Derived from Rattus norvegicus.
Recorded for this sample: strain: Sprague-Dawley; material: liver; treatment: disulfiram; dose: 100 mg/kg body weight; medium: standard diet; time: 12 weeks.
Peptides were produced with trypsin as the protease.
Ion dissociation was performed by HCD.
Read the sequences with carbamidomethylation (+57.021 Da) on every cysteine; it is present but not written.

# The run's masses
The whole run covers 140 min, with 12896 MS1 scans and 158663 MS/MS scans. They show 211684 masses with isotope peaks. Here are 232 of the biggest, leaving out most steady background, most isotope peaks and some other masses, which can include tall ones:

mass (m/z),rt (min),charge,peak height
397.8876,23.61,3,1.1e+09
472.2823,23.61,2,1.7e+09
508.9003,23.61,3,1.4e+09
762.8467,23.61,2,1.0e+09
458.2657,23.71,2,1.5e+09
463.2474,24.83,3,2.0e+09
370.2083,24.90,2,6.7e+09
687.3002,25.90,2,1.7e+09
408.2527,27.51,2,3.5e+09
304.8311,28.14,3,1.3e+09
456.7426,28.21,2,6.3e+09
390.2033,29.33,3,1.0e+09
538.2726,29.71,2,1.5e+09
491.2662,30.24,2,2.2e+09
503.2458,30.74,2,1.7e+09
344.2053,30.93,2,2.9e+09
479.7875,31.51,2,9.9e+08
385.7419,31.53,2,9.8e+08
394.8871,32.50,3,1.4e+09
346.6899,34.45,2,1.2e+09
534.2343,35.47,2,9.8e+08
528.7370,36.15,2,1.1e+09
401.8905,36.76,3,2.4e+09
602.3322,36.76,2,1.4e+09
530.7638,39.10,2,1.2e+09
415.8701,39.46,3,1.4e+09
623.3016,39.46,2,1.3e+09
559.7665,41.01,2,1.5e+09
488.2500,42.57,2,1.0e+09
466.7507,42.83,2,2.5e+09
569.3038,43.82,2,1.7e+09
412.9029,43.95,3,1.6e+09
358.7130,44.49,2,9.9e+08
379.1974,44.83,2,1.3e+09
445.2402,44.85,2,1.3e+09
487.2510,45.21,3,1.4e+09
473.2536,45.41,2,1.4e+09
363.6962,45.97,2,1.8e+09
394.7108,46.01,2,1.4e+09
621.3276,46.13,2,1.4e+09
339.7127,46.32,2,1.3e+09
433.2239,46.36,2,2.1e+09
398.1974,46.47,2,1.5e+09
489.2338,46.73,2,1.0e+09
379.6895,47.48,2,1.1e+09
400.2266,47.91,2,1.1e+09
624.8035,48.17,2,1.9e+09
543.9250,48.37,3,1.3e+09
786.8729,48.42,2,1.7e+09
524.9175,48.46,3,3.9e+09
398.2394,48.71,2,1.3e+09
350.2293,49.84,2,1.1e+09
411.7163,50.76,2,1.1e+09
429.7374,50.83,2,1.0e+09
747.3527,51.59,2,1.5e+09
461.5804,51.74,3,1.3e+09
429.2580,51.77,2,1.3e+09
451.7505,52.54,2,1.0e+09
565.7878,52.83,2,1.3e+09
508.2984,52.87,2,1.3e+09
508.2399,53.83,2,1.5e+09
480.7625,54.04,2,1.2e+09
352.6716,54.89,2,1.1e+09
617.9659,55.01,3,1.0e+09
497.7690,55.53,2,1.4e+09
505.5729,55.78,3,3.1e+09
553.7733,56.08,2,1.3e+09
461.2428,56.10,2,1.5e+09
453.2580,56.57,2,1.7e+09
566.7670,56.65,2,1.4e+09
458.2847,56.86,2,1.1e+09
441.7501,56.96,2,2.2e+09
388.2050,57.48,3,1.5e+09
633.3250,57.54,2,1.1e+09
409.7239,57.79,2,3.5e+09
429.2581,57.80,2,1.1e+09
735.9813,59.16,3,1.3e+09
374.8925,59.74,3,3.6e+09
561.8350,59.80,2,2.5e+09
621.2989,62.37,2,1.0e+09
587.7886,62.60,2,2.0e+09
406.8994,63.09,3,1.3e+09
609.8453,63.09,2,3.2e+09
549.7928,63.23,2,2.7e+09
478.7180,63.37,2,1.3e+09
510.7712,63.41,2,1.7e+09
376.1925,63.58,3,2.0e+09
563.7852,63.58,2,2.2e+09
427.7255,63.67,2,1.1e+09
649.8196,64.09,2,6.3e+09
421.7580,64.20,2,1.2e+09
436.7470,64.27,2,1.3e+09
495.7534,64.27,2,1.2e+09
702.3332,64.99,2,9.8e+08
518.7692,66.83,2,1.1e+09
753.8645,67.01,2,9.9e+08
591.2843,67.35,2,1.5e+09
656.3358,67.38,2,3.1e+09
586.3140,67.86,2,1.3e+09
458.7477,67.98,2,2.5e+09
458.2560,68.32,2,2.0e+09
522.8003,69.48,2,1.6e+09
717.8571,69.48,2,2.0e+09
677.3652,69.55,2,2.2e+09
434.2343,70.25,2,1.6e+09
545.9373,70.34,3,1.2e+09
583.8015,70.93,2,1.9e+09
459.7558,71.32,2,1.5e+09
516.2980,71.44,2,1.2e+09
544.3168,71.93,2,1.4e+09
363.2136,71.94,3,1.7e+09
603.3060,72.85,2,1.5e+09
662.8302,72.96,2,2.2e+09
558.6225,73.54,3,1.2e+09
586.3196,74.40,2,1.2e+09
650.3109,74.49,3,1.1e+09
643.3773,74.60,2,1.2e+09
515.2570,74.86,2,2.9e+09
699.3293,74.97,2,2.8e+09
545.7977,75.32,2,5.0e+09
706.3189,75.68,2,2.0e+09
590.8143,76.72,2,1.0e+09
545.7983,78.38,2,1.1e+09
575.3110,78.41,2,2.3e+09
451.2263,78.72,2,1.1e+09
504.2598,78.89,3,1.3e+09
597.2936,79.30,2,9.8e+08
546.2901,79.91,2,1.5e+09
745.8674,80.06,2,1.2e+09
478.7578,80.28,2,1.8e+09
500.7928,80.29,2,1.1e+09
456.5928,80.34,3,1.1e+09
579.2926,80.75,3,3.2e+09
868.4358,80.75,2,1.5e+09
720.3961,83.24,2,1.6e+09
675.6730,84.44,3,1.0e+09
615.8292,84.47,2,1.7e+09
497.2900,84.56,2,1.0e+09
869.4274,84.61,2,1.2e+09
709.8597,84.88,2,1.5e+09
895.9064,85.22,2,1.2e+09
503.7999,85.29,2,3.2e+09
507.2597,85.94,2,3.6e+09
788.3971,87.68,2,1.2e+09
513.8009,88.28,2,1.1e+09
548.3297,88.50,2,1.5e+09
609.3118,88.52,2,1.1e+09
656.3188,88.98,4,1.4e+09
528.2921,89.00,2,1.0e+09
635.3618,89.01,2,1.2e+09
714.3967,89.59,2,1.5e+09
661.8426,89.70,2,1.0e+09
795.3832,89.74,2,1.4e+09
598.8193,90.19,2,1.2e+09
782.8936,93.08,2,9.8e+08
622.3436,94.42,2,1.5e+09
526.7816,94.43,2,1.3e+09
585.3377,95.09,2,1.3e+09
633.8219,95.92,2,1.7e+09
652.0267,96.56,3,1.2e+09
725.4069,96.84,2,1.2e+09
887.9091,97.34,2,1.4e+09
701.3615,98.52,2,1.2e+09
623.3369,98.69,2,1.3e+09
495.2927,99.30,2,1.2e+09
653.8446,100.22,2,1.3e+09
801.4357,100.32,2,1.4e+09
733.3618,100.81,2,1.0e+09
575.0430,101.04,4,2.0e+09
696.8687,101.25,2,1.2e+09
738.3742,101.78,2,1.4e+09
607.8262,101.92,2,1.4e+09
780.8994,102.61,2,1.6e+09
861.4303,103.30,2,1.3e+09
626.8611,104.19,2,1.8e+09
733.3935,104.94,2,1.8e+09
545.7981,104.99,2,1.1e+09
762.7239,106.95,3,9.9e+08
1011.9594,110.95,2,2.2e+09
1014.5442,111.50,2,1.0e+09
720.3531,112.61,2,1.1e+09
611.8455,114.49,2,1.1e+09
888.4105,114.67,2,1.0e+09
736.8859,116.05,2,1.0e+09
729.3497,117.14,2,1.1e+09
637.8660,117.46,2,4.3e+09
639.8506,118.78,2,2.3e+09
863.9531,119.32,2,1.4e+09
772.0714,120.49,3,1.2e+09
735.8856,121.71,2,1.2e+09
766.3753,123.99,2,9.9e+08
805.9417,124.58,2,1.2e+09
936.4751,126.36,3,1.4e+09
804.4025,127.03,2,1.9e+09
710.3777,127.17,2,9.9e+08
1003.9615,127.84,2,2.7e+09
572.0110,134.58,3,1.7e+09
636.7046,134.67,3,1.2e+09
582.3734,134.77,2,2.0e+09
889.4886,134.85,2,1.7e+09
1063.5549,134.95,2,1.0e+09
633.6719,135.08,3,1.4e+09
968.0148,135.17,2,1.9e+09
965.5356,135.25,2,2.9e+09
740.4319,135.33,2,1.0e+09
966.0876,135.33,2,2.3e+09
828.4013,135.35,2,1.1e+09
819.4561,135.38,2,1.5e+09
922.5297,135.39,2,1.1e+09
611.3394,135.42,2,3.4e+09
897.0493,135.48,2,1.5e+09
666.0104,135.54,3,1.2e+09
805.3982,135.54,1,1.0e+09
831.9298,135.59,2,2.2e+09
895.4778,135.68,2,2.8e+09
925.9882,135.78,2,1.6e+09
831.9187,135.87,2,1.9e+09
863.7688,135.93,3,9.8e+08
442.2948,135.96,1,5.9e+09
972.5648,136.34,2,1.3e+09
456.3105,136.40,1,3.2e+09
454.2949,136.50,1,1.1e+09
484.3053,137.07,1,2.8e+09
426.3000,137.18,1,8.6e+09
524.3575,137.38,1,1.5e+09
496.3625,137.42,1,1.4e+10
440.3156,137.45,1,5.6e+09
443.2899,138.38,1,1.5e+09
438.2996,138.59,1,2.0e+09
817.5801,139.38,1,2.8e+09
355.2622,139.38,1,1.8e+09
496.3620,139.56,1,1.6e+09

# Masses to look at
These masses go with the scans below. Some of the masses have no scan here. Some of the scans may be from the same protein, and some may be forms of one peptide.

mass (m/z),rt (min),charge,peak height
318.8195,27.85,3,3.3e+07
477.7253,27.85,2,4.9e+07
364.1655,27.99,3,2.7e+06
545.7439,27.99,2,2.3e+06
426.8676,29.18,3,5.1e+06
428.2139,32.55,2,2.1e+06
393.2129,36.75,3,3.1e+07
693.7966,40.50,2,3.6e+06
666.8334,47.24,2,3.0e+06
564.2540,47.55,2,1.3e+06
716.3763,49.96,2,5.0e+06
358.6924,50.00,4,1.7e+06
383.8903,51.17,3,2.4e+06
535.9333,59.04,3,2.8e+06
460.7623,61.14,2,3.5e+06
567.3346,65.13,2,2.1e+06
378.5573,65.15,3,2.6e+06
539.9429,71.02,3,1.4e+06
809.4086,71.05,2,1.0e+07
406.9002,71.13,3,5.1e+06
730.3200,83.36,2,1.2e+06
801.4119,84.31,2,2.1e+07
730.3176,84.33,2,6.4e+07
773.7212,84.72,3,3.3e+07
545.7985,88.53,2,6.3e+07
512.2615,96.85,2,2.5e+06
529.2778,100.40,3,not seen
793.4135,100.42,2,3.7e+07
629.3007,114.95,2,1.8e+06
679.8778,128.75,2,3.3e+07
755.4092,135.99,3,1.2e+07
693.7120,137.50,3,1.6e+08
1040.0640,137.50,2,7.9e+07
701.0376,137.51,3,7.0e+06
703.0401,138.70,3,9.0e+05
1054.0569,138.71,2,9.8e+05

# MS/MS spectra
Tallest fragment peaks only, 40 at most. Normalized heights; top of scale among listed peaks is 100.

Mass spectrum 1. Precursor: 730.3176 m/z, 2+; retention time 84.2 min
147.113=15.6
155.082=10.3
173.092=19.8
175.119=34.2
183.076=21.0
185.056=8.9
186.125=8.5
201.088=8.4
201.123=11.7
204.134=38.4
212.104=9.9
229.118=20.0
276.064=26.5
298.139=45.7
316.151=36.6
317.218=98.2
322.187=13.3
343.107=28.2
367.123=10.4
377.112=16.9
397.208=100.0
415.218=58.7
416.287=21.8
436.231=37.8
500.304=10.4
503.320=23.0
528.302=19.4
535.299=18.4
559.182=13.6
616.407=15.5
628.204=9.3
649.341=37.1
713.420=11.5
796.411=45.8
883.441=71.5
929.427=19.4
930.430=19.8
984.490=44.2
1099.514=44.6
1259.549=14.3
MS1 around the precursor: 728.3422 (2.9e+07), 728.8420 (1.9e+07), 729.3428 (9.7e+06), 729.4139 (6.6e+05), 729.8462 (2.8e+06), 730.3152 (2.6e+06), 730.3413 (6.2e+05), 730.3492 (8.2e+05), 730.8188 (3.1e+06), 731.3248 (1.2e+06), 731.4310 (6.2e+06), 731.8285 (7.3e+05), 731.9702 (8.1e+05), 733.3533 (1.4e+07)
What it could be: {"EACDTSFNVNFR": "99%"}
Peak annotations: {"173.09": "a2", "175.12": "y1", "183.08": "b2-H2O", "201.09": "b2", "276.06": "int CD", "322.19": "y2", "343.11": "b3-H2O", "377.11": "int CDT", "436.23": "y3", "535.30": "y4", "559.18": "b5-H2O", "649.34": "y5", "796.41": "y6", "883.44": "y7", "984.49": "y8", "1099.51": "y9", "1259.55": "y10"}

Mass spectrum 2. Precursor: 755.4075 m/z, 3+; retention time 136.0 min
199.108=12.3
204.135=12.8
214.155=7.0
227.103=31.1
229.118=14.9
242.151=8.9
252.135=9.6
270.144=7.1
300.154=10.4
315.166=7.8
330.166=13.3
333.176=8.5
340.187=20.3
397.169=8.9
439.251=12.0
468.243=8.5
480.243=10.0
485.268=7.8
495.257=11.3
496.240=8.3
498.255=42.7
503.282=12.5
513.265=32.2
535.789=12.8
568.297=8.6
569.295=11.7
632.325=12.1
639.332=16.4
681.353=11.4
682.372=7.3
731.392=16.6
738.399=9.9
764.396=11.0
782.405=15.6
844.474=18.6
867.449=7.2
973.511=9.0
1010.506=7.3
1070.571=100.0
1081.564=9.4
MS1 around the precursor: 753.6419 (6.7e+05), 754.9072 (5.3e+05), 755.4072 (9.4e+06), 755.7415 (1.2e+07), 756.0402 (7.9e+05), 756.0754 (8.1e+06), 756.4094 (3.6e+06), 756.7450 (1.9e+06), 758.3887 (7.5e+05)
What it could be: {"QLDGVPATIDALPEIVEAVEGK": "99%"}
Peak annotations: {"199.11": "int PE-CO", "204.14": "y2", "214.16": "a2", "227.10": "int PE", "229.12": "int LD", "242.15": "b2", "252.14": "int PAT-H2O", "270.14": "int PAT", "300.15": "int IDA", "315.17": "y3-H2O", "330.17": "int TID", "333.18": "y3", "340.19": "int LPE", "397.17": "b4-NH3", "439.25": "int PEIV", "485.27": "y5-H2O", "495.26": "b5-H2O", "496.24": "b5-NH3", "498.26": "int PATID", "503.28": "y5", "513.27": "b5", "535.79": "y10++", "568.30": "int PEIVE", "569.30": "int PATIDA", "632.33": "y6", "639.33": "int PEIVEA", "681.35": "b7", "731.39": "y7", "764.40": "b8-H2O", "782.41": "b8", "844.47": "y8", "973.51": "y9", "1010.51": "b10", "1070.57": "y10", "1081.56": "b11"}

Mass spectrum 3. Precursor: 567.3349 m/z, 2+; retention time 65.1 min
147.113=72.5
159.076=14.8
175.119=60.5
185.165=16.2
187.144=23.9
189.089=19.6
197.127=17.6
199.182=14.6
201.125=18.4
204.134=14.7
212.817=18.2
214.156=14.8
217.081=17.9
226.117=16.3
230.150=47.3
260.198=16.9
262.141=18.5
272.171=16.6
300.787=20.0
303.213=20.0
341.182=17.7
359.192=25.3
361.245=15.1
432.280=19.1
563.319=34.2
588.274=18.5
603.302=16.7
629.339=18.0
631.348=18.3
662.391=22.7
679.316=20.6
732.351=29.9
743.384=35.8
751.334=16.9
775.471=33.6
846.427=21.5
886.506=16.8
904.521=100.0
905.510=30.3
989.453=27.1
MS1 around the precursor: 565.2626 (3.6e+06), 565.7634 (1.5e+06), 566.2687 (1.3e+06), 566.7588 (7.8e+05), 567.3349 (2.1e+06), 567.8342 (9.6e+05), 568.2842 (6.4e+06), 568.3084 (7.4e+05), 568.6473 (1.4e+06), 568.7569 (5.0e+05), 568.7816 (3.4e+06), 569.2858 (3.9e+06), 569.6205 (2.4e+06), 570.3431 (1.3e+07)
What it could be: {"TKELVMATLK": "99%"}
Peak annotations: {"147.11": "y1", "230.15": "b2", "260.20": "y2", "341.18": "b3-H2O", "359.19": "b3", "361.25": "y3", "432.28": "y4", "563.32": "y5", "662.39": "y6", "775.47": "y7", "886.51": "y8-H2O", "904.52": "y8"}

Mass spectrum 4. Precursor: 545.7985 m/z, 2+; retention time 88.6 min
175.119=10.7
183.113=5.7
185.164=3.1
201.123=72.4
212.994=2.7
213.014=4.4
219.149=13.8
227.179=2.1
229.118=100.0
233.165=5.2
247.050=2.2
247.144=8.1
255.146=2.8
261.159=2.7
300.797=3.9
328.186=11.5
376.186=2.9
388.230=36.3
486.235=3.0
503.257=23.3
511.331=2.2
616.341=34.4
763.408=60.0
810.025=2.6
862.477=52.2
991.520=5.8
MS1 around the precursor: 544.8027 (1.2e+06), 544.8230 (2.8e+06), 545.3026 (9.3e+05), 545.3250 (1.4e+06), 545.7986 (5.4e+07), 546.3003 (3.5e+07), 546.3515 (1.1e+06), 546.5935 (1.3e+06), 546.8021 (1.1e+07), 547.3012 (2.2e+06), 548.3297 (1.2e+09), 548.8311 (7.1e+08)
What it could be: {"VEVFLDGGVR": "99%"}
Peak annotations: {"175.12": "y1", "201.12": "a2", "219.15": "int VF-CO", "229.12": "b2", "233.17": "int FL-CO", "247.14": "int VF", "261.16": "int FL", "328.19": "b3", "376.19": "int EVF", "388.23": "y4", "486.24": "y5-NH3", "503.26": "y5", "616.34": "y6", "763.41": "y7", "862.48": "y8", "991.52": "y9"}

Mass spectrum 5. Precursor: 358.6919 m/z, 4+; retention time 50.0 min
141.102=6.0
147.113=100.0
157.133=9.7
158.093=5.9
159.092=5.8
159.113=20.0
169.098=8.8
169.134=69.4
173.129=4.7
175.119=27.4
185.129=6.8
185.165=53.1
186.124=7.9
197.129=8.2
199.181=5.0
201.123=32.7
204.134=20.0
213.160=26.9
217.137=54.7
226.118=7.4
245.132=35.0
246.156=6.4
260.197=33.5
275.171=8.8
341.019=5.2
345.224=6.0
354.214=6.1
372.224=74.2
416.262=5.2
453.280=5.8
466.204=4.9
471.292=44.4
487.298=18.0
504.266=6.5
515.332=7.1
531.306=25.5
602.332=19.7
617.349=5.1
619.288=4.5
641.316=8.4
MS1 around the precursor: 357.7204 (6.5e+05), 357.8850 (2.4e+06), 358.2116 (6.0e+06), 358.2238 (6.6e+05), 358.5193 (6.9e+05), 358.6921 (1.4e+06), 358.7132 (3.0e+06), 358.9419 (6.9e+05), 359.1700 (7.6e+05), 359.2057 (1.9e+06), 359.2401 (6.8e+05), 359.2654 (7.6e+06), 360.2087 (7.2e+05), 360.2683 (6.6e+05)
What it could be: {"HGVDGILVSNHGAR": "90%"}
Peak annotations: {"158.09": "y1-NH3", "175.12": "y1", "246.16": "y2", "466.20": "b5", "641.32": "y6"}
Looks chimeric with: LMVPAGK [z=2] - y1 147.11, y2 204.13, b2 245.13, y3 275.17, y4 372.22, y5 471.29, y6 602.33

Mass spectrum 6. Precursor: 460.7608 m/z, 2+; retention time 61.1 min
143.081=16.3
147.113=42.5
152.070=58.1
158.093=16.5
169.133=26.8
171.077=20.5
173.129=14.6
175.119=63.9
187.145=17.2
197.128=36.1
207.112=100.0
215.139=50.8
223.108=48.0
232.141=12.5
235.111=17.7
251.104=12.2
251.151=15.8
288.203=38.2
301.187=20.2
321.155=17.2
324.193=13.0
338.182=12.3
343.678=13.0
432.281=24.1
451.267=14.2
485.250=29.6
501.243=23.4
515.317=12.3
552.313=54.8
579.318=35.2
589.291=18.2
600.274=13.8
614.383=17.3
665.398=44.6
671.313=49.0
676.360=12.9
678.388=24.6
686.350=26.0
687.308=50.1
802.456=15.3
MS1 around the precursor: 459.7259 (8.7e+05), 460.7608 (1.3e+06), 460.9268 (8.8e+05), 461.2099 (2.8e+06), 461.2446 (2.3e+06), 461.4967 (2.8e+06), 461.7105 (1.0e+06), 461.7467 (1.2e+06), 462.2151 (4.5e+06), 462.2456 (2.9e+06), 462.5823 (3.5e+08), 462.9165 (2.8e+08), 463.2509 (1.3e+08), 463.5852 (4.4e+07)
What it could be: {"ELVM(ox)ATLK": "99%"}
Peak annotations: {"147.11": "y1", "215.14": "a2", "324.19": "b3-H2O", "432.28": "y4", "515.32": "y5-CH4SO", "579.32": "y5", "614.38": "y6-CH4SO", "678.39": "y6"}

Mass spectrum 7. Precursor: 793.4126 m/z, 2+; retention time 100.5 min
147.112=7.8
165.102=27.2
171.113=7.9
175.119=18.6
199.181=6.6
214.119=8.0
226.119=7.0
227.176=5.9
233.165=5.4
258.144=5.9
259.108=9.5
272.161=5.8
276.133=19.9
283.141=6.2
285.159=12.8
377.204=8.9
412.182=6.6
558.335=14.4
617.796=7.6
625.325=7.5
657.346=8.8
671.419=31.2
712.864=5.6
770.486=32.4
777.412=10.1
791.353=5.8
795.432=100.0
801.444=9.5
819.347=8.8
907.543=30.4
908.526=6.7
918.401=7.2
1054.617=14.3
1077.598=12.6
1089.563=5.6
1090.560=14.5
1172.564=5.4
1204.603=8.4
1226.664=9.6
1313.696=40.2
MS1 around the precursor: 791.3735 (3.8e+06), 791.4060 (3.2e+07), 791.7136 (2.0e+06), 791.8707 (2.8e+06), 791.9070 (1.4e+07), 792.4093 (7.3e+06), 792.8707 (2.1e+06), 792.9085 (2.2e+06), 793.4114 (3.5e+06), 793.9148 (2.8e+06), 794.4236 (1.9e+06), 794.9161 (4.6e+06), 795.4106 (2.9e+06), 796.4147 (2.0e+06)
What it could be: {"VNAVNPTVVMTPMGR": "85%"}
Peak annotations: {"175.12": "y1", "214.12": "b2", "285.16": "b3", "777.41": "b8-H2O", "795.43": "b8"}

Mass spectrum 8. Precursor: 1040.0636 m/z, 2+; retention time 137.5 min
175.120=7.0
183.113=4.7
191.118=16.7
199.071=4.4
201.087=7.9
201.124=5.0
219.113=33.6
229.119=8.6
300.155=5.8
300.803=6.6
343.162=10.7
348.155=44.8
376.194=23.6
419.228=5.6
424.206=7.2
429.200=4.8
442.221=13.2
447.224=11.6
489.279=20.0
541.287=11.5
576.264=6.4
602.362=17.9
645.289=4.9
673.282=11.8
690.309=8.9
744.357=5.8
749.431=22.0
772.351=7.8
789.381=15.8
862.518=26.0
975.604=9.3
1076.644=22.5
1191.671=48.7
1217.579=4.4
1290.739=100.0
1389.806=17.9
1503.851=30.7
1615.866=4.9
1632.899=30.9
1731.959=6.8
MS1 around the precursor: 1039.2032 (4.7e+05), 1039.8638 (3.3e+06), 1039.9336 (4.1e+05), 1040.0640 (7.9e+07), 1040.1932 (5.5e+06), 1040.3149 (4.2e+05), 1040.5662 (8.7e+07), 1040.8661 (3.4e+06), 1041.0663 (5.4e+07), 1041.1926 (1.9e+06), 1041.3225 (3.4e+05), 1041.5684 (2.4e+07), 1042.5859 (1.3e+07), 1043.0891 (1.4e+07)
What it could be: {"FAEVENVVDTILFLLSNR": "99%"}
Peak annotations: {"175.12": "y1", "183.11": "int LS-H2O", "191.12": "a2", "201.09": "int AE", "201.12": "int LS", "219.11": "b2", "229.12": "int EV", "300.16": "int AEV", "343.16": "int VEN", "348.16": "b3", "376.19": "y3", "419.23": "a4", "429.20": "int AEVE", "447.22": "b4", "489.28": "y4", "576.26": "b5", "602.36": "y5", "673.28": "b6-NH3", "690.31": "b6", "749.43": "y6", "772.35": "b7-NH3", "789.38": "b7", "862.52": "y7", "975.60": "y8", "1076.64": "y9", "1191.67": "y10", "1290.74": "y11", "1389.81": "y12", "1503.85": "y13", "1615.87": "y14-NH3", "1632.90": "y14", "1731.96": "y15"}

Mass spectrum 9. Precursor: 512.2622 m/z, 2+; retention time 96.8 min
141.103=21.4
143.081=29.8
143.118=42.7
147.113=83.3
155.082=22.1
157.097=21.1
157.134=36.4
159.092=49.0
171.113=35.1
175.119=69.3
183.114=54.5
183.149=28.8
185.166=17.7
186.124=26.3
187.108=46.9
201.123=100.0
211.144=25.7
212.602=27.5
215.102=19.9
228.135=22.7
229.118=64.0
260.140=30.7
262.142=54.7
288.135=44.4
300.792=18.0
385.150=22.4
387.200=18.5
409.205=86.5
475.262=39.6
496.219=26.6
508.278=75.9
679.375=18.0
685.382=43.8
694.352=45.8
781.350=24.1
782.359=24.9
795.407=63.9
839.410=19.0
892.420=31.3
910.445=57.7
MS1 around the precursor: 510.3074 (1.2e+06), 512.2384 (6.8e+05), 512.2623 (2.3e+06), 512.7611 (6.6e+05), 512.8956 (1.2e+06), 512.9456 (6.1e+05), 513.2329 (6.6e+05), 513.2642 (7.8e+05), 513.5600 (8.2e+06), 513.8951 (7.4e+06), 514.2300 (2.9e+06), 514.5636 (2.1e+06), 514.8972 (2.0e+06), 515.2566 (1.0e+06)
What it could be: {"LDTWVFDK": "99%"}
Peak annotations: {"147.11": "y1", "159.09": "immonium W", "201.12": "a2", "229.12": "b2", "260.14": "int TW-CO", "262.14": "y2", "288.14": "int TW", "409.21": "y3", "508.28": "y4", "694.35": "y5", "795.41": "y6", "892.42": "y7-H2O", "910.45": "y7"}

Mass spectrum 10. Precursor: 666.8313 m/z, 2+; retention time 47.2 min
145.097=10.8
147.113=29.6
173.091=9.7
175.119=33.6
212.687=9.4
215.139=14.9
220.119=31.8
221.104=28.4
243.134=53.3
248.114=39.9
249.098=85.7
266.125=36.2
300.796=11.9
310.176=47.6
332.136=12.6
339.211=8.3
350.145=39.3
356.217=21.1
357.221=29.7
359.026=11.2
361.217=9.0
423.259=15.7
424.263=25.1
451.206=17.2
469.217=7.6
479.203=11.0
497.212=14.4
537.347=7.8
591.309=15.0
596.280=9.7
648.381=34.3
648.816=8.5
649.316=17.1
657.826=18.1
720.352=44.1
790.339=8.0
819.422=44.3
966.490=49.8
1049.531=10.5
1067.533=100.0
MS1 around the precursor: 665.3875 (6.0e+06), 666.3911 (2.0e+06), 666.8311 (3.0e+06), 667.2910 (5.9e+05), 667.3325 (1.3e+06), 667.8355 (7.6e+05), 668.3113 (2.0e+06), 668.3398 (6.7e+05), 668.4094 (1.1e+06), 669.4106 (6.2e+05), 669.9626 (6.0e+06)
What it could be: {"QHTFVETESVR": "99%"}
Peak annotations: {"175.12": "y1", "248.11": "b2-H2O", "249.10": "b2-NH3", "266.13": "b2", "350.15": "b3-NH3", "361.22": "y3", "497.21": "b4-NH3", "591.31": "y5", "596.28": "b5-NH3", "657.83": "precursor-H2O++", "720.35": "y6", "819.42": "y7", "966.49": "y8", "1049.53": "y9-H2O", "1067.53": "y9"}

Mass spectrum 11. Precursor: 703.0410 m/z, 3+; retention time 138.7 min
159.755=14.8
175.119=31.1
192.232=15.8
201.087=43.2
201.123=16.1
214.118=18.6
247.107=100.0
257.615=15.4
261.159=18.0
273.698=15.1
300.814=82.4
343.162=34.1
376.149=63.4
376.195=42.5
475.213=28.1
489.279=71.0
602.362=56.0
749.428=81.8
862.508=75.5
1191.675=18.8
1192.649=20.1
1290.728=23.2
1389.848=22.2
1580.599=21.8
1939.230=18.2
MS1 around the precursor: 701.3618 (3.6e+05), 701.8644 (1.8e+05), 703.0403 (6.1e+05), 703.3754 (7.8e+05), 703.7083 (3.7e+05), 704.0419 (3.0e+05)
Against scan 8, this peptide measures about 27.99 Da heavier. Recurring here: that scan's y1, y3, y4, y5, y6, y7, y10 and y11. Shifted by that mass: that scan's b2 to 247.11, b3 to 376.15, b4 to 475.21.
What it could be: {"(fo)-FAEVENVVDTILFLLSNR": "85%"}
Peak annotations: {"175.12": "y1", "201.09": "int AE", "201.12": "int LS", "214.12": "int NV", "247.11": "b2", "261.16": "int LF", "343.16": "int VEN", "376.15": "b3", "376.20": "y3", "475.21": "b4", "489.28": "y4", "602.36": "y5", "749.43": "y6", "862.51": "y7", "1191.68": "y10", "1290.73": "y11"}

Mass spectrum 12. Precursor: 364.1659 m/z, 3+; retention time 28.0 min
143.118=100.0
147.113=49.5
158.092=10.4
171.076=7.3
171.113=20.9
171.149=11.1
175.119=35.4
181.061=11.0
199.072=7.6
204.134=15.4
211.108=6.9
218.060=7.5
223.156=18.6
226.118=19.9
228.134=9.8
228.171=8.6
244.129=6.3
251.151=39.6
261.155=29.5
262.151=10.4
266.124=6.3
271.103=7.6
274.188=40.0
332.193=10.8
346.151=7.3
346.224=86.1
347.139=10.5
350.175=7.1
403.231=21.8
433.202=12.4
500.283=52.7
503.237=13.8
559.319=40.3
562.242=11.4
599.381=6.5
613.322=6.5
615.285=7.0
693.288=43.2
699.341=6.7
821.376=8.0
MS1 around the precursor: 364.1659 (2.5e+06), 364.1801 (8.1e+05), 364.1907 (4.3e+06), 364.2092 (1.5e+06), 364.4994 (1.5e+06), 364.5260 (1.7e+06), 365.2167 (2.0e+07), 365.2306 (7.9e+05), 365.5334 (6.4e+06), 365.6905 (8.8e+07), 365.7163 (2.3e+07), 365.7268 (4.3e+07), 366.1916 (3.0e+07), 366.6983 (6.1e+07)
What it could be: {"EDFGAHDATK": "60%"}
Peak annotations: {"147.11": "y1", "350.18": "y7++", "699.34": "y7"}

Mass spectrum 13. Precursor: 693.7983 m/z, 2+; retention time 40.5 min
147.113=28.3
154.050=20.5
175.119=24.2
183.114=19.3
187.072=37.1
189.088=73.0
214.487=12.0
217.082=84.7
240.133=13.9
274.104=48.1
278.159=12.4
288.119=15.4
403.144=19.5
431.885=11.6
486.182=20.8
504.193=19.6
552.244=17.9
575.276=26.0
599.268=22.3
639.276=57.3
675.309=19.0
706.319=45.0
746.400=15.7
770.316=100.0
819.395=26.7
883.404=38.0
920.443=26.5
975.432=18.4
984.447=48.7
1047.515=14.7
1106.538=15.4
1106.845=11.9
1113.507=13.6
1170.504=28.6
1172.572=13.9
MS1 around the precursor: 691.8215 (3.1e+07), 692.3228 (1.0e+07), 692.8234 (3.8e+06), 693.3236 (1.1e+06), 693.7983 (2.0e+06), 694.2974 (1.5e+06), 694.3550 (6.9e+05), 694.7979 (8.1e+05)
What it could be: {"SEGETIMSSNM(ox)GK": "99%"}
Peak annotations: {"147.11": "y1", "187.07": "int EG", "189.09": "a2", "217.08": "b2", "274.10": "b3", "288.12": "int GET", "403.14": "b4", "486.18": "b5-H2O", "504.19": "b5", "552.24": "y5", "575.28": "y6-CH4SO", "599.27": "b6-H2O", "639.28": "y6", "706.32": "y7-CH4SO", "770.32": "y7", "883.40": "y8", "920.44": "y9-CH4SO", "984.45": "y9", "1170.50": "y11"}

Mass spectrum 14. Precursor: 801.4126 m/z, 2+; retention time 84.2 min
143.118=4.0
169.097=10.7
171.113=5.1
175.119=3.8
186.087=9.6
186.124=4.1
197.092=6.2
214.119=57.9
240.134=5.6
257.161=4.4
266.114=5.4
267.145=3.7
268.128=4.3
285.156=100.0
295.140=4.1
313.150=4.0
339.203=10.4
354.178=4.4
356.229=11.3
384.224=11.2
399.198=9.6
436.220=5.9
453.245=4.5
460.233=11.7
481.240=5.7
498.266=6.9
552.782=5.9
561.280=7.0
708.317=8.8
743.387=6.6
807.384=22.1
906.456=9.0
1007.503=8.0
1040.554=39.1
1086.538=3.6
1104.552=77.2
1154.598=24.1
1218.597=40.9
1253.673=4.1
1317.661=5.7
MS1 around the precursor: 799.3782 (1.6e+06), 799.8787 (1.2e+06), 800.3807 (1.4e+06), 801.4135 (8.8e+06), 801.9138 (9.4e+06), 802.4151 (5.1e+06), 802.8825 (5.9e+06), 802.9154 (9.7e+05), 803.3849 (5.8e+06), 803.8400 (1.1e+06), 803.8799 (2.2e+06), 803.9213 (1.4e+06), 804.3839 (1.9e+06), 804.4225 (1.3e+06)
Relative to scan 7, the neutral mass is about 16.00 Da heavier. The peaks in common include scan 7's b2, b3 and y1.
What it could be: {"VNAVNPTVVM(ox)TPMGR": "99%"}
Peak annotations: {"143.12": "int AV-CO", "171.11": "int AV", "175.12": "y1", "186.09": "int NA", "186.12": "a2", "197.09": "b2-NH3", "214.12": "b2", "257.16": "a3", "267.15": "b3-H2O", "268.13": "b3-NH3", "285.16": "b3", "295.14": "int NPT-H2O", "313.15": "int NPT", "356.23": "a4", "384.22": "b4", "399.20": "int NAVN", "460.23": "y4", "481.24": "b5-NH3", "498.27": "b5", "552.78": "y10++", "561.28": "y5", "708.32": "y6", "743.39": "y7-CH4SO", "807.38": "y7", "906.46": "y8", "1007.50": "y9", "1040.55": "y10-CH4SO", "1086.54": "y10-H2O", "1104.55": "y10", "1154.60": "y11-CH4SO", "1218.60": "y11", "1253.67": "y12-CH4SO", "1317.66": "y12"}

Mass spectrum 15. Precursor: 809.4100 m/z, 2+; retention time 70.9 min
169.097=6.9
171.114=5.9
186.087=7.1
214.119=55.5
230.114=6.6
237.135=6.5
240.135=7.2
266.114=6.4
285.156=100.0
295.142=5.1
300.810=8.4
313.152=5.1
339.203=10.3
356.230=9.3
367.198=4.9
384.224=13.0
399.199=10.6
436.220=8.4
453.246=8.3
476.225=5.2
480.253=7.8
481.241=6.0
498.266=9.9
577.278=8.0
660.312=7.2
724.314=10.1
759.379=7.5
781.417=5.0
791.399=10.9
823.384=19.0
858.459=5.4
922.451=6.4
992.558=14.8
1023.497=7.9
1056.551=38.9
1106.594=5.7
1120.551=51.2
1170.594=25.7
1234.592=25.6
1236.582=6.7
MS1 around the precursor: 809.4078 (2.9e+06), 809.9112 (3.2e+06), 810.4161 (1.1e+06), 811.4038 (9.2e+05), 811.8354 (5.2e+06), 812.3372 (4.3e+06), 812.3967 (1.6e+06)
Compared with scan 14, the neutral mass is about 15.99 Da heavier. Shared peaks include that scan's b2, b3, b4 and b5. Moved by the same mass: scan 14's y4 to 476.23, y5 to 577.28, y6 to 724.31, y7 to 823.38, y8 to 922.45.
What it could be: {"VNAVNPTVVM(ox)TPM(ox)GR": "99%"}
Peak annotations: {"171.11": "int AV", "186.09": "int NA", "214.12": "b2", "285.16": "b3", "295.14": "int NPT-H2O", "313.15": "int NPT", "356.23": "a4", "367.20": "b4-NH3", "384.22": "b4", "399.20": "int NAVN", "476.23": "y4", "480.25": "b5-H2O", "481.24": "b5-NH3", "498.27": "b5", "577.28": "y5", "660.31": "y6-CH4SO", "724.31": "y6", "759.38": "y7-CH4SO", "823.38": "y7", "922.45": "y8", "1023.50": "y9", "1056.55": "y10-CH4SO", "1120.55": "y10", "1170.59": "y11-CH4SO", "1234.59": "y11"}

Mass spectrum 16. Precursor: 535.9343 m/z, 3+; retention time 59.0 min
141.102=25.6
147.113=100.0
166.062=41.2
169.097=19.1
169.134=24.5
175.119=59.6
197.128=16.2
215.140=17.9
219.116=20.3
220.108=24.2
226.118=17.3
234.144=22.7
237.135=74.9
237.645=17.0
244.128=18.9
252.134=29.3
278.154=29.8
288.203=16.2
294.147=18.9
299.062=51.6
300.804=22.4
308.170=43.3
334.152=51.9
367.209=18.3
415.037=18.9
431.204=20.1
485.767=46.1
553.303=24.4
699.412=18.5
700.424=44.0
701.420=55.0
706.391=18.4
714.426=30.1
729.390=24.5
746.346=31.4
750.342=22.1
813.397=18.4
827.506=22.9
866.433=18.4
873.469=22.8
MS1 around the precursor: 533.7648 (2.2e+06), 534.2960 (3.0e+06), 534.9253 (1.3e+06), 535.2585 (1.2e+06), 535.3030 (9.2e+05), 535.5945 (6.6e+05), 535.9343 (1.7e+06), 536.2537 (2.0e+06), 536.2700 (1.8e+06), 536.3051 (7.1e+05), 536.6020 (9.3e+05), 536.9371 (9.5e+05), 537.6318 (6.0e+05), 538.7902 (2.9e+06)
What it could be: {"VHAPPINMESVHM(ox)K": "98%"}
Peak annotations: {"147.11": "y1", "237.14": "b2", "294.15": "y2", "308.17": "b3", "367.21": "y3-CH4SO", "431.20": "y3", "553.30": "y5-CH4SO", "729.39": "b7", "746.35": "y6"}

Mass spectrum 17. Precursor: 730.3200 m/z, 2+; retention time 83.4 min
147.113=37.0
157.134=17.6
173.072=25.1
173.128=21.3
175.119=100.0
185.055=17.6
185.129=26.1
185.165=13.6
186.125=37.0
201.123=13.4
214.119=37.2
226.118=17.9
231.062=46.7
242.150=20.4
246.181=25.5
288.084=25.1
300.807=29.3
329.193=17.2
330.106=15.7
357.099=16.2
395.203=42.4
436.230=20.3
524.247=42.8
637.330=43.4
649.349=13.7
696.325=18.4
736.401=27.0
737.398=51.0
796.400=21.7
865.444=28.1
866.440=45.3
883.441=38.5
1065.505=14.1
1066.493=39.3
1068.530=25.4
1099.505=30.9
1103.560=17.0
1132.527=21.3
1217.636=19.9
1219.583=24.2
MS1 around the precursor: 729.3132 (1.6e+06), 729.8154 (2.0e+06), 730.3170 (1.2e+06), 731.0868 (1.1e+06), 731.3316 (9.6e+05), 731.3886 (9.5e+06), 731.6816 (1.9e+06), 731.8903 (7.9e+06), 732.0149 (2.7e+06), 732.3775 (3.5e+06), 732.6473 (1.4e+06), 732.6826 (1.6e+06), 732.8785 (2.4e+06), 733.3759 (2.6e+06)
Same precursor as scan 1. Recurring here: that scan's y1, y3, y5, y6, y7 and y9.
What it could be: {"EACDTSFNVNFR": "99%"}
Peak annotations: {"175.12": "y1", "436.23": "y3", "649.35": "y5", "796.40": "y6", "865.44": "y7-H2O", "883.44": "y7", "1099.51": "y9"}

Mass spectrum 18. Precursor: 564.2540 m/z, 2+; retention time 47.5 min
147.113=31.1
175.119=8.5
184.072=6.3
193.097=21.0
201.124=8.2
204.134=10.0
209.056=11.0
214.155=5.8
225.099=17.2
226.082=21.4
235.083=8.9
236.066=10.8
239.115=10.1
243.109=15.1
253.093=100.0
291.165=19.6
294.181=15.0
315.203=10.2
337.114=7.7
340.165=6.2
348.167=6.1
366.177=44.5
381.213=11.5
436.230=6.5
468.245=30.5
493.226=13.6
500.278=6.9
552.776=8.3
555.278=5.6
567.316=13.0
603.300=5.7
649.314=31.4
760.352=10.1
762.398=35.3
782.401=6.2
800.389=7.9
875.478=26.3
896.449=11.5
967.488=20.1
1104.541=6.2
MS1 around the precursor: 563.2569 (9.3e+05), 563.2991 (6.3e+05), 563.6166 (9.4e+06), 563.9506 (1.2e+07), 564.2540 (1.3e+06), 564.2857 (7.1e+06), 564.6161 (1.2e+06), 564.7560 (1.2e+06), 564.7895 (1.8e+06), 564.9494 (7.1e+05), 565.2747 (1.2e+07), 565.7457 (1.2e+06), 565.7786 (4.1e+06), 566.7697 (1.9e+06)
What it could be: none found
A peptide near this m/z would explain some peaks: NQQITHANNTVSSFK [z=3] - y1 147.11, b2 243.11, y2 294.18, y3 381.21, y4 468.25, y5 567.32, y7 782.40, y8 896.45, y9 967.49, y10 1104.54

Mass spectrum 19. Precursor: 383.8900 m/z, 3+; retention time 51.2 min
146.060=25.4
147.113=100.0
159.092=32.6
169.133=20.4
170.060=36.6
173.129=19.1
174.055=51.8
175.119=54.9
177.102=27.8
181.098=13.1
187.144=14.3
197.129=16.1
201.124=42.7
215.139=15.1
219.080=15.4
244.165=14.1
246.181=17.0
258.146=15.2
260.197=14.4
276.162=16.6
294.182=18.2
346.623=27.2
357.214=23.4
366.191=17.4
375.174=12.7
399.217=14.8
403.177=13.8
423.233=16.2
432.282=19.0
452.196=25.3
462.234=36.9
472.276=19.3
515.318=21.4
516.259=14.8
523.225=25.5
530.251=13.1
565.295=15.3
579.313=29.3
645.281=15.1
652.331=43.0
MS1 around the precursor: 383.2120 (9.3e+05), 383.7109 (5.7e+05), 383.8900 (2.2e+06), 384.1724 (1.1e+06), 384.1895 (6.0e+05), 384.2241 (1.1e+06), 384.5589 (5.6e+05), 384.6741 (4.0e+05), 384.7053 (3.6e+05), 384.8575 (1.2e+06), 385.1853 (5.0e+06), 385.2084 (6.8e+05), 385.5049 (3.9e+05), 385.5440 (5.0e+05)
Against scan 3, the neutral mass is about 15.99 Da heavier. Recurring here: scan 3's y1, y2 and y4. Moved by the same mass: that scan's y5 to 579.31.
What it could be: {"TKELVM(ox)ATLK": "98%"}
Peak annotations: {"147.11": "y1", "260.20": "y2", "432.28": "y4", "472.28": "b4", "515.32": "y5-CH4SO", "579.31": "y5"}

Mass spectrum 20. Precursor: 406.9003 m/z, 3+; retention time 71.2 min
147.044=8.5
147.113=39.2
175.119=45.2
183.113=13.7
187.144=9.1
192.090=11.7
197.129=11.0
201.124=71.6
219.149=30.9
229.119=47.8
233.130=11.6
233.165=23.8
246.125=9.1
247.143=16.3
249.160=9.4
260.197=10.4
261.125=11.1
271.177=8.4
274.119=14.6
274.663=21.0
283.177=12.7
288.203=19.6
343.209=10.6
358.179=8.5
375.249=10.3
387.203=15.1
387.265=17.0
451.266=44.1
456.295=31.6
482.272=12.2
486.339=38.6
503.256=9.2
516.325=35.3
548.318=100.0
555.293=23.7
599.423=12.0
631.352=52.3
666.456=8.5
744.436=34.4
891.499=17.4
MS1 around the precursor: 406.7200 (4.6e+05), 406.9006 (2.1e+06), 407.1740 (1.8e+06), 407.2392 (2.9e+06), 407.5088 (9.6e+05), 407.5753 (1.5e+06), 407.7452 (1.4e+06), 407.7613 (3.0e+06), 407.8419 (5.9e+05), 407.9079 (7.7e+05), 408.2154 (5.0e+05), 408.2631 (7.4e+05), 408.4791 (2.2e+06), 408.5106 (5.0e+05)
Relative to scan 4, the neutral mass is about 128.10 Da heavier. The peaks in common include scan 4's b2. Shifted by that mass: that scan's y4 to 516.33 (y5 here), y5 to 631.35 (y6 here), y6 to 744.44 (y7 here), y7 to 891.50 (y8 here).
What it could be: {"VEVFLDGGVRK": "99%"}
Peak annotations: {"147.11": "y1", "201.12": "a2", "229.12": "b2", "516.33": "y5", "631.35": "y6", "744.44": "y7", "891.50": "y8"}

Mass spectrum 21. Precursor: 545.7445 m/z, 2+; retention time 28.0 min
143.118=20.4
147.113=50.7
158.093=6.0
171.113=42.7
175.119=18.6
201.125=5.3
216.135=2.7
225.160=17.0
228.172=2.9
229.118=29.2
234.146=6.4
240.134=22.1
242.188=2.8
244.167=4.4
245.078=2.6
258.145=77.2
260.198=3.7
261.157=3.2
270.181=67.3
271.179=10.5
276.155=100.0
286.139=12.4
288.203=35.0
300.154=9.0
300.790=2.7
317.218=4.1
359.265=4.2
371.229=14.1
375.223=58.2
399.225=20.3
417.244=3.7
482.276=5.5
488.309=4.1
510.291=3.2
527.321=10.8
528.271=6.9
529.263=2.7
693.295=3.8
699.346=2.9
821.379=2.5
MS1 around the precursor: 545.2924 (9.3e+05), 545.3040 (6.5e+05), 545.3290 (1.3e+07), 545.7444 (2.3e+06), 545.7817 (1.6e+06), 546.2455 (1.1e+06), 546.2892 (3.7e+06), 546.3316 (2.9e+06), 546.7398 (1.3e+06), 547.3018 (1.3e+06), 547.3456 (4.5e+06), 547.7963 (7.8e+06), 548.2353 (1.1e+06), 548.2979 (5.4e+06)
What it could be: {"EDFGAHDATK": "90%"}
Peak annotations: {"147.11": "y1", "245.08": "b2", "699.35": "y7"}

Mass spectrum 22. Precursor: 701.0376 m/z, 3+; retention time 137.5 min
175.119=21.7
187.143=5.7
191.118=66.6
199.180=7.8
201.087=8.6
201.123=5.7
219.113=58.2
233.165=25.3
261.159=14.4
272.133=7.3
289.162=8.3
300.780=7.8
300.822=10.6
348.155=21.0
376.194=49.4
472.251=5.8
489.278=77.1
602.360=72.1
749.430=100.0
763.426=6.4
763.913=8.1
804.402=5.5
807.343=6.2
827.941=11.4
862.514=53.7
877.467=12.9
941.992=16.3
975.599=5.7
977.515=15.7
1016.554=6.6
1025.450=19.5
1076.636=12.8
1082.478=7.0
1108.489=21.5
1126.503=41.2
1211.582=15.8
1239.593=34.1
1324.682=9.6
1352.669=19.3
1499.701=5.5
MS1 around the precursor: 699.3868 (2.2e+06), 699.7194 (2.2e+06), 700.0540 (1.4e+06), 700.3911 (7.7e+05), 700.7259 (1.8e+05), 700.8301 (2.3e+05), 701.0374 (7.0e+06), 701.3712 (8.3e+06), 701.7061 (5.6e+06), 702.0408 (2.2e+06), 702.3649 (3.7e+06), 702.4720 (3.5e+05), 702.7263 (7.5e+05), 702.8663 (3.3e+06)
Against scan 8, this peptide measures about 21.98 Da heavier. Shared peaks include scan 8's y1, y3, y4, y5, y6, y7, y8 and y9.
What it could be: {"FAEVENVVDTILFLLSNR plus a sodium ion in place of a proton (+21.982 Da), site not determined": "90%"}
Peak annotations: {"175.12": "y1", "191.12": "a2", "201.09": "int AE", "201.12": "int LS", "219.11": "b2", "233.17": "int LF-CO", "261.16": "int LF", "272.13": "y2-NH3", "289.16": "y2", "348.16": "b3", "376.19": "y3", "472.25": "y4-NH3", "489.28": "y4", "602.36": "y5", "749.43": "y6", "763.43": "y13++", "827.94": "y14++", "862.51": "y7", "941.99": "y16++", "975.60": "y8", "977.52": "y17++", "1025.45": "b9", "1076.64": "y9", "1108.49": "b10-H2O", "1126.50": "b10", "1239.59": "b11", "1324.68": "a12", "1352.67": "b12"}

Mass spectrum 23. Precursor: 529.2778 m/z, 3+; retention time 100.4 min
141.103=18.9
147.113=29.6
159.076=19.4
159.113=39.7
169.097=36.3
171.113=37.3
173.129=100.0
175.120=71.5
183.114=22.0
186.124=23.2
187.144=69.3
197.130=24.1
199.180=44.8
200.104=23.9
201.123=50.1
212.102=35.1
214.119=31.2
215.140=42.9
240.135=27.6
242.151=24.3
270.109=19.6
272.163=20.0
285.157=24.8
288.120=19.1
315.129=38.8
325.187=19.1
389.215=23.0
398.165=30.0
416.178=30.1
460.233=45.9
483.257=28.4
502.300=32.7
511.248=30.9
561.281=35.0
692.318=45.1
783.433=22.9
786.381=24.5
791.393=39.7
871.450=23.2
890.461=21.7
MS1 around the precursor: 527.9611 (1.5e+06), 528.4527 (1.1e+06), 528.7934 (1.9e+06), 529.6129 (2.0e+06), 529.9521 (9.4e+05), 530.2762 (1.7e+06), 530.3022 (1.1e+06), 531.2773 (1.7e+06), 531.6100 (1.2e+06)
The same neutral mass as scan 7, in a different charge state and at about the same time. Shared peaks include scan 7's b2, b3 and y1.
What it could be: {"VNAVNPTVVMTPMGR": "99%"}
Peak annotations: {"175.12": "y1", "186.12": "a2", "214.12": "b2", "285.16": "b3", "460.23": "y4", "561.28": "y5", "692.32": "y6", "791.39": "y7", "890.46": "y8"}

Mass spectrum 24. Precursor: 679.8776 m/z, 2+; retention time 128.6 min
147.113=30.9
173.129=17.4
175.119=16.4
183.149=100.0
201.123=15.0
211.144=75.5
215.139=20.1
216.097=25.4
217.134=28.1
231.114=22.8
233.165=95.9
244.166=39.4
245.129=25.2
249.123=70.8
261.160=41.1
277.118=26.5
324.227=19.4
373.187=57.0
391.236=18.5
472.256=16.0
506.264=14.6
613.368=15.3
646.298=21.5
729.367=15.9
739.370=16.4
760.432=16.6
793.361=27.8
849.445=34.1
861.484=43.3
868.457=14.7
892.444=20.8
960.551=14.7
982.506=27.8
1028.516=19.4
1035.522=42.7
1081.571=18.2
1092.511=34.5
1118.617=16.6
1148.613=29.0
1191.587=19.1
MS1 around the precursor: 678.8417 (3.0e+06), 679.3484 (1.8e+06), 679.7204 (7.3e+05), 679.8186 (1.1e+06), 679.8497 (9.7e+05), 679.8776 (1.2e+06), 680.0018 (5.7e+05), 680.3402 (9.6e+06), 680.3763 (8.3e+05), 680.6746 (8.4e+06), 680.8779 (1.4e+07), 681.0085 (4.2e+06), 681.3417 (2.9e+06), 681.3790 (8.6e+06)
What it could be: {"PIIWGLAFQGEK": "65%"}
Peak annotations: {"147.11": "y1", "183.15": "a2", "211.14": "b2", "324.23": "b3", "849.45": "y8", "1035.52": "y9", "1148.61": "y10"}

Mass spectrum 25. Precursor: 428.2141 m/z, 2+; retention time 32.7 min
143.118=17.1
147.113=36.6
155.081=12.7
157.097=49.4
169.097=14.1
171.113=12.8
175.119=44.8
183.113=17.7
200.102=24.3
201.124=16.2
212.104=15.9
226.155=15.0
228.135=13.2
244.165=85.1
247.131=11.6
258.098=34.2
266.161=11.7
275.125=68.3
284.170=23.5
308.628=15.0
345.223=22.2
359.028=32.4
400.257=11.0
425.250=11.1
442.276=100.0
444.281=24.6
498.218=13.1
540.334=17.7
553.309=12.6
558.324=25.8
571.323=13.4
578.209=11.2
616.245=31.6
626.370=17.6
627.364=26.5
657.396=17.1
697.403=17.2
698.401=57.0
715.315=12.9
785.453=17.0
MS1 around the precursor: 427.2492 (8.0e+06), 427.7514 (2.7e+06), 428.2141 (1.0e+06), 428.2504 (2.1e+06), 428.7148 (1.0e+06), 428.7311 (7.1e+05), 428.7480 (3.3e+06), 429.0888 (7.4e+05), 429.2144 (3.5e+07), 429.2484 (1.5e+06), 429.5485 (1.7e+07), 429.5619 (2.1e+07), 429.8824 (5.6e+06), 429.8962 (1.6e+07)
What it could be: {"LGGGPDDPK": "35%"}
Peak annotations: {"143.12": "a2", "147.11": "y1", "171.11": "b2", "226.16": "y2-H2O", "228.14": "b3", "244.17": "y2"}

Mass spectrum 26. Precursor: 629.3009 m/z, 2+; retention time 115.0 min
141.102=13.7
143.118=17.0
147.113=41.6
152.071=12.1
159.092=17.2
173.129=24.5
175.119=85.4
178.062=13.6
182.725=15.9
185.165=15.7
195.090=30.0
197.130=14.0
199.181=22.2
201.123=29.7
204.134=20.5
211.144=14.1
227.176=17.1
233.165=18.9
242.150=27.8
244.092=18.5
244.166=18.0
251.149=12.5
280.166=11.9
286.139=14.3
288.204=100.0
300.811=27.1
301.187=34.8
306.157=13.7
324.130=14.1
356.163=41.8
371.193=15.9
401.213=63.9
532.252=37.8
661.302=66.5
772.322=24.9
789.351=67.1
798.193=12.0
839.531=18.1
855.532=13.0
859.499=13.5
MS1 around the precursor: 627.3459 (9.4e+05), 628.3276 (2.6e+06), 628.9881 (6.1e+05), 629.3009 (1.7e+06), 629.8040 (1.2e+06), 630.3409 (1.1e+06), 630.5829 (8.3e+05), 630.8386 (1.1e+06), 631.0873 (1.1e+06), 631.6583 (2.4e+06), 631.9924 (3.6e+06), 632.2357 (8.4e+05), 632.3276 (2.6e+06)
What it could be: {"(pyro)-QLMLQEMPER": "99%"}
Peak annotations: {"175.12": "y1", "197.13": "a2", "356.16": "b3", "371.19": "int LQE", "401.21": "y3", "532.25": "y4", "661.30": "y5", "772.32": "y6-NH3", "789.35": "y6"}

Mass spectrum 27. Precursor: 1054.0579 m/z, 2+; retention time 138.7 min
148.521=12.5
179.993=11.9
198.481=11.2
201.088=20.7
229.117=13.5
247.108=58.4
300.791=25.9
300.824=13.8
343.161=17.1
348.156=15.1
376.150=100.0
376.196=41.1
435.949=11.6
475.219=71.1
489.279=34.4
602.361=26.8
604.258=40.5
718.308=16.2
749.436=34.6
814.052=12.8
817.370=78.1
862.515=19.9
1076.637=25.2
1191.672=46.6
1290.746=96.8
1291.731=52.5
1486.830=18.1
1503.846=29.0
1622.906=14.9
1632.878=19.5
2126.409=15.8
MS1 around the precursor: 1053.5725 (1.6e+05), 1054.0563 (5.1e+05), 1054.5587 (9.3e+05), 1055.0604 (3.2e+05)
The same neutral mass as scan 11, at another charge and at about the same time. The peaks in common include scan 11's b4, y3, y4, y5, y6, y7, y10 and y11.
What it could be: {"(fo)-FAEVENVVDTILFLLSNR": "90%"}
Peak annotations: {"201.09": "int AE", "229.12": "int EV", "247.11": "b2", "343.16": "int VEN", "348.16": "a3", "376.15": "b3", "376.20": "y3", "475.22": "b4", "489.28": "y4", "602.36": "y5", "604.26": "b5", "718.31": "b6", "749.44": "y6", "817.37": "b7", "862.52": "y7", "1076.64": "y9", "1191.67": "y10", "1290.75": "y11", "1486.83": "y13-NH3", "1503.85": "y13", "1632.88": "y14"}

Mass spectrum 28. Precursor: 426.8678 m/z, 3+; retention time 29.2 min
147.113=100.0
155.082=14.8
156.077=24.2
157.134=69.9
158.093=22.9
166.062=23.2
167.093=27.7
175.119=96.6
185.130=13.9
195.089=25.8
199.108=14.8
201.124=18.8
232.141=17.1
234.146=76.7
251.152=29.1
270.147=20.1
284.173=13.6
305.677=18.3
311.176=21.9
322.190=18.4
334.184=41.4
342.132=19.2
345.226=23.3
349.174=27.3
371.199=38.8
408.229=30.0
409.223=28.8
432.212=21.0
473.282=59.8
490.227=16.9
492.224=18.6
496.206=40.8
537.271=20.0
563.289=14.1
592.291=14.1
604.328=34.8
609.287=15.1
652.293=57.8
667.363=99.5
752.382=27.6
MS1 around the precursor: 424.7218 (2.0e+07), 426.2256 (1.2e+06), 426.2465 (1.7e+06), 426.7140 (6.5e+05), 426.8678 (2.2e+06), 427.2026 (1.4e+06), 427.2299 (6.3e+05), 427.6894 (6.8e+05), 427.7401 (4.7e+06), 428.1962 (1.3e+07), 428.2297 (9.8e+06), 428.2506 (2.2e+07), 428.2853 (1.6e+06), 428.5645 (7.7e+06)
What it could be: no peptide assigned

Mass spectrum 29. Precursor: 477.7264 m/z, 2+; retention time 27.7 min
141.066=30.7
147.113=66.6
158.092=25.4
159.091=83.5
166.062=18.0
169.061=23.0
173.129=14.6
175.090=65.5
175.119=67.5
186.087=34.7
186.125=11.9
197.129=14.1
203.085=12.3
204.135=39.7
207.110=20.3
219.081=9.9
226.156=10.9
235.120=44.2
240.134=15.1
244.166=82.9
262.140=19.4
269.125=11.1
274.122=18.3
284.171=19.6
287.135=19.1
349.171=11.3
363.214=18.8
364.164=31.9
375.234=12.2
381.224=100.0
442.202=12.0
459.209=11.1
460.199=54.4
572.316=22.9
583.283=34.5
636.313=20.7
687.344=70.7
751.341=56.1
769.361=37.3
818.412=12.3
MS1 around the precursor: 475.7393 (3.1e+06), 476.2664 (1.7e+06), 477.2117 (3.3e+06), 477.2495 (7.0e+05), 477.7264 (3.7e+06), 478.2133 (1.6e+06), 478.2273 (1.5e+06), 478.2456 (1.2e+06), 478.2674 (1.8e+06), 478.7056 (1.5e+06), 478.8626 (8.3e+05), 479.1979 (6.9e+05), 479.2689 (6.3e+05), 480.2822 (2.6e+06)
What it could be: {"ANWSDPHK": "99%"}
Peak annotations: {"147.11": "y1", "158.09": "a2", "159.09": "immonium W", "169.06": "b2-NH3", "186.09": "b2", "284.17": "y2", "363.21": "y3-H2O", "381.22": "y3", "442.20": "y7++", "583.28": "y5", "769.36": "y6"}

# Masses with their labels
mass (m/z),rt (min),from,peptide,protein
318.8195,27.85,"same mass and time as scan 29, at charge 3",ANWSDPHK,Dcxr
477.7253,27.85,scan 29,ANWSDPHK,Dcxr
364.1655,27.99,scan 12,EDFGAHDATK (uncertain),"Pign, if the peptide is right"
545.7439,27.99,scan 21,EDFGAHDATK,Pign
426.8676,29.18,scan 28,no label,-
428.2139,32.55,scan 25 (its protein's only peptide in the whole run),LGGGPDDPK (only a guess),"Akt3, if the peptide is right (rests on one peptide)"
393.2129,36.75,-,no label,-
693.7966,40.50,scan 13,SEGETIMSSNM(ox)GK,Arcn1
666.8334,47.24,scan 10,QHTFVETESVR,Arcn1
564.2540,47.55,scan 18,no label,-
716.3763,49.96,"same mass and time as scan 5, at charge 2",HGVDGILVSNHGAR,Hao1
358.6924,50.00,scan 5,HGVDGILVSNHGAR,Hao1
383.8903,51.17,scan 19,TKELVM(ox)ATLK,Uqcc3
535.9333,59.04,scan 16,VHAPPINMESVHM(ox)K,Arcn1
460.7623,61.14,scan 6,ELVM(ox)ATLK,Uqcc3
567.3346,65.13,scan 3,TKELVMATLK,Uqcc3
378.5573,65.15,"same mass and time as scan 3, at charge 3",TKELVMATLK,Uqcc3
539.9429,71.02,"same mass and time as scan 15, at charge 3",VNAVNPTVVM(ox)TPM(ox)GR,Dcxr
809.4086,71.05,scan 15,VNAVNPTVVM(ox)TPM(ox)GR,Dcxr
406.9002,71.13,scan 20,VEVFLDGGVRK,Hao1
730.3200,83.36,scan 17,EACDTSFNVNFR,Dcxr
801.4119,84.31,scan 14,VNAVNPTVVM(ox)TPMGR,Dcxr
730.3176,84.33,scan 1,EACDTSFNVNFR,Dcxr
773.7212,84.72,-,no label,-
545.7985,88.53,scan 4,VEVFLDGGVR,Hao1
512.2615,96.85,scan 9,LDTWVFDK,Pign
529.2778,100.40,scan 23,VNAVNPTVVMTPMGR,Dcxr
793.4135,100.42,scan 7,VNAVNPTVVMTPMGR,Dcxr
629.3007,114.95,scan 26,(pyro)-QLMLQEMPER,Uqcc3
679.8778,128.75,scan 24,PIIWGLAFQGEK (uncertain),"Hao1, if the peptide is right"
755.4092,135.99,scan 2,QLDGVPATIDALPEIVEAVEGK,Hao1
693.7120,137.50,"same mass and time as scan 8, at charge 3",FAEVENVVDTILFLLSNR,Dcxr
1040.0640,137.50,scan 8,FAEVENVVDTILFLLSNR,Dcxr
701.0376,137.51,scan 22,"FAEVENVVDTILFLLSNR and a sodium ion in place of a proton (+21.982 Da), position not fixed by the fragments",Dcxr
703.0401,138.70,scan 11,(fo)-FAEVENVVDTILFLLSNR,Dcxr
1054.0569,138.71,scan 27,(fo)-FAEVENVVDTILFLLSNR,Dcxr

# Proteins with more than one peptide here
- Scans 1, 7, 8, 11, 14, 15, 17, 22, 23, 27 and 29: 4 peptides of L-xylulose reductase (Dcxr, Q920P0). These scans cover residues 98-109, 174-196 and 209-226 of its 244 residues.
- Scans 2, 4, 5 and 20: 4 peptides of 2-Hydroxyacid oxidase 1 (Hao1, B0BNF9). These scans cover residues 250-296 of its 370 residues. Scan 24 may belong here too.
- Scans 3, 6, 19 and 26: 3 peptides of Ubiquinol-cytochrome-c reductase complex assembly factor 3 (Uqcc3, P0CD94). These scans cover residues 36-45 and 56-65 of its 89 residues.
- Scans 9 and 21: 2 peptides of GPI ethanolamine phosphate transferase 1 (Pign, A6JST6). These scans cover residues 164-181 of its 931 residues. Scan 12 may belong here too.
- Scans 10, 13 and 16: 3 peptides of Coatomer subunit delta (Arcn1, Q66H80). These scans cover residues 45-55, 244-256 and 264-277 of its 511 residues.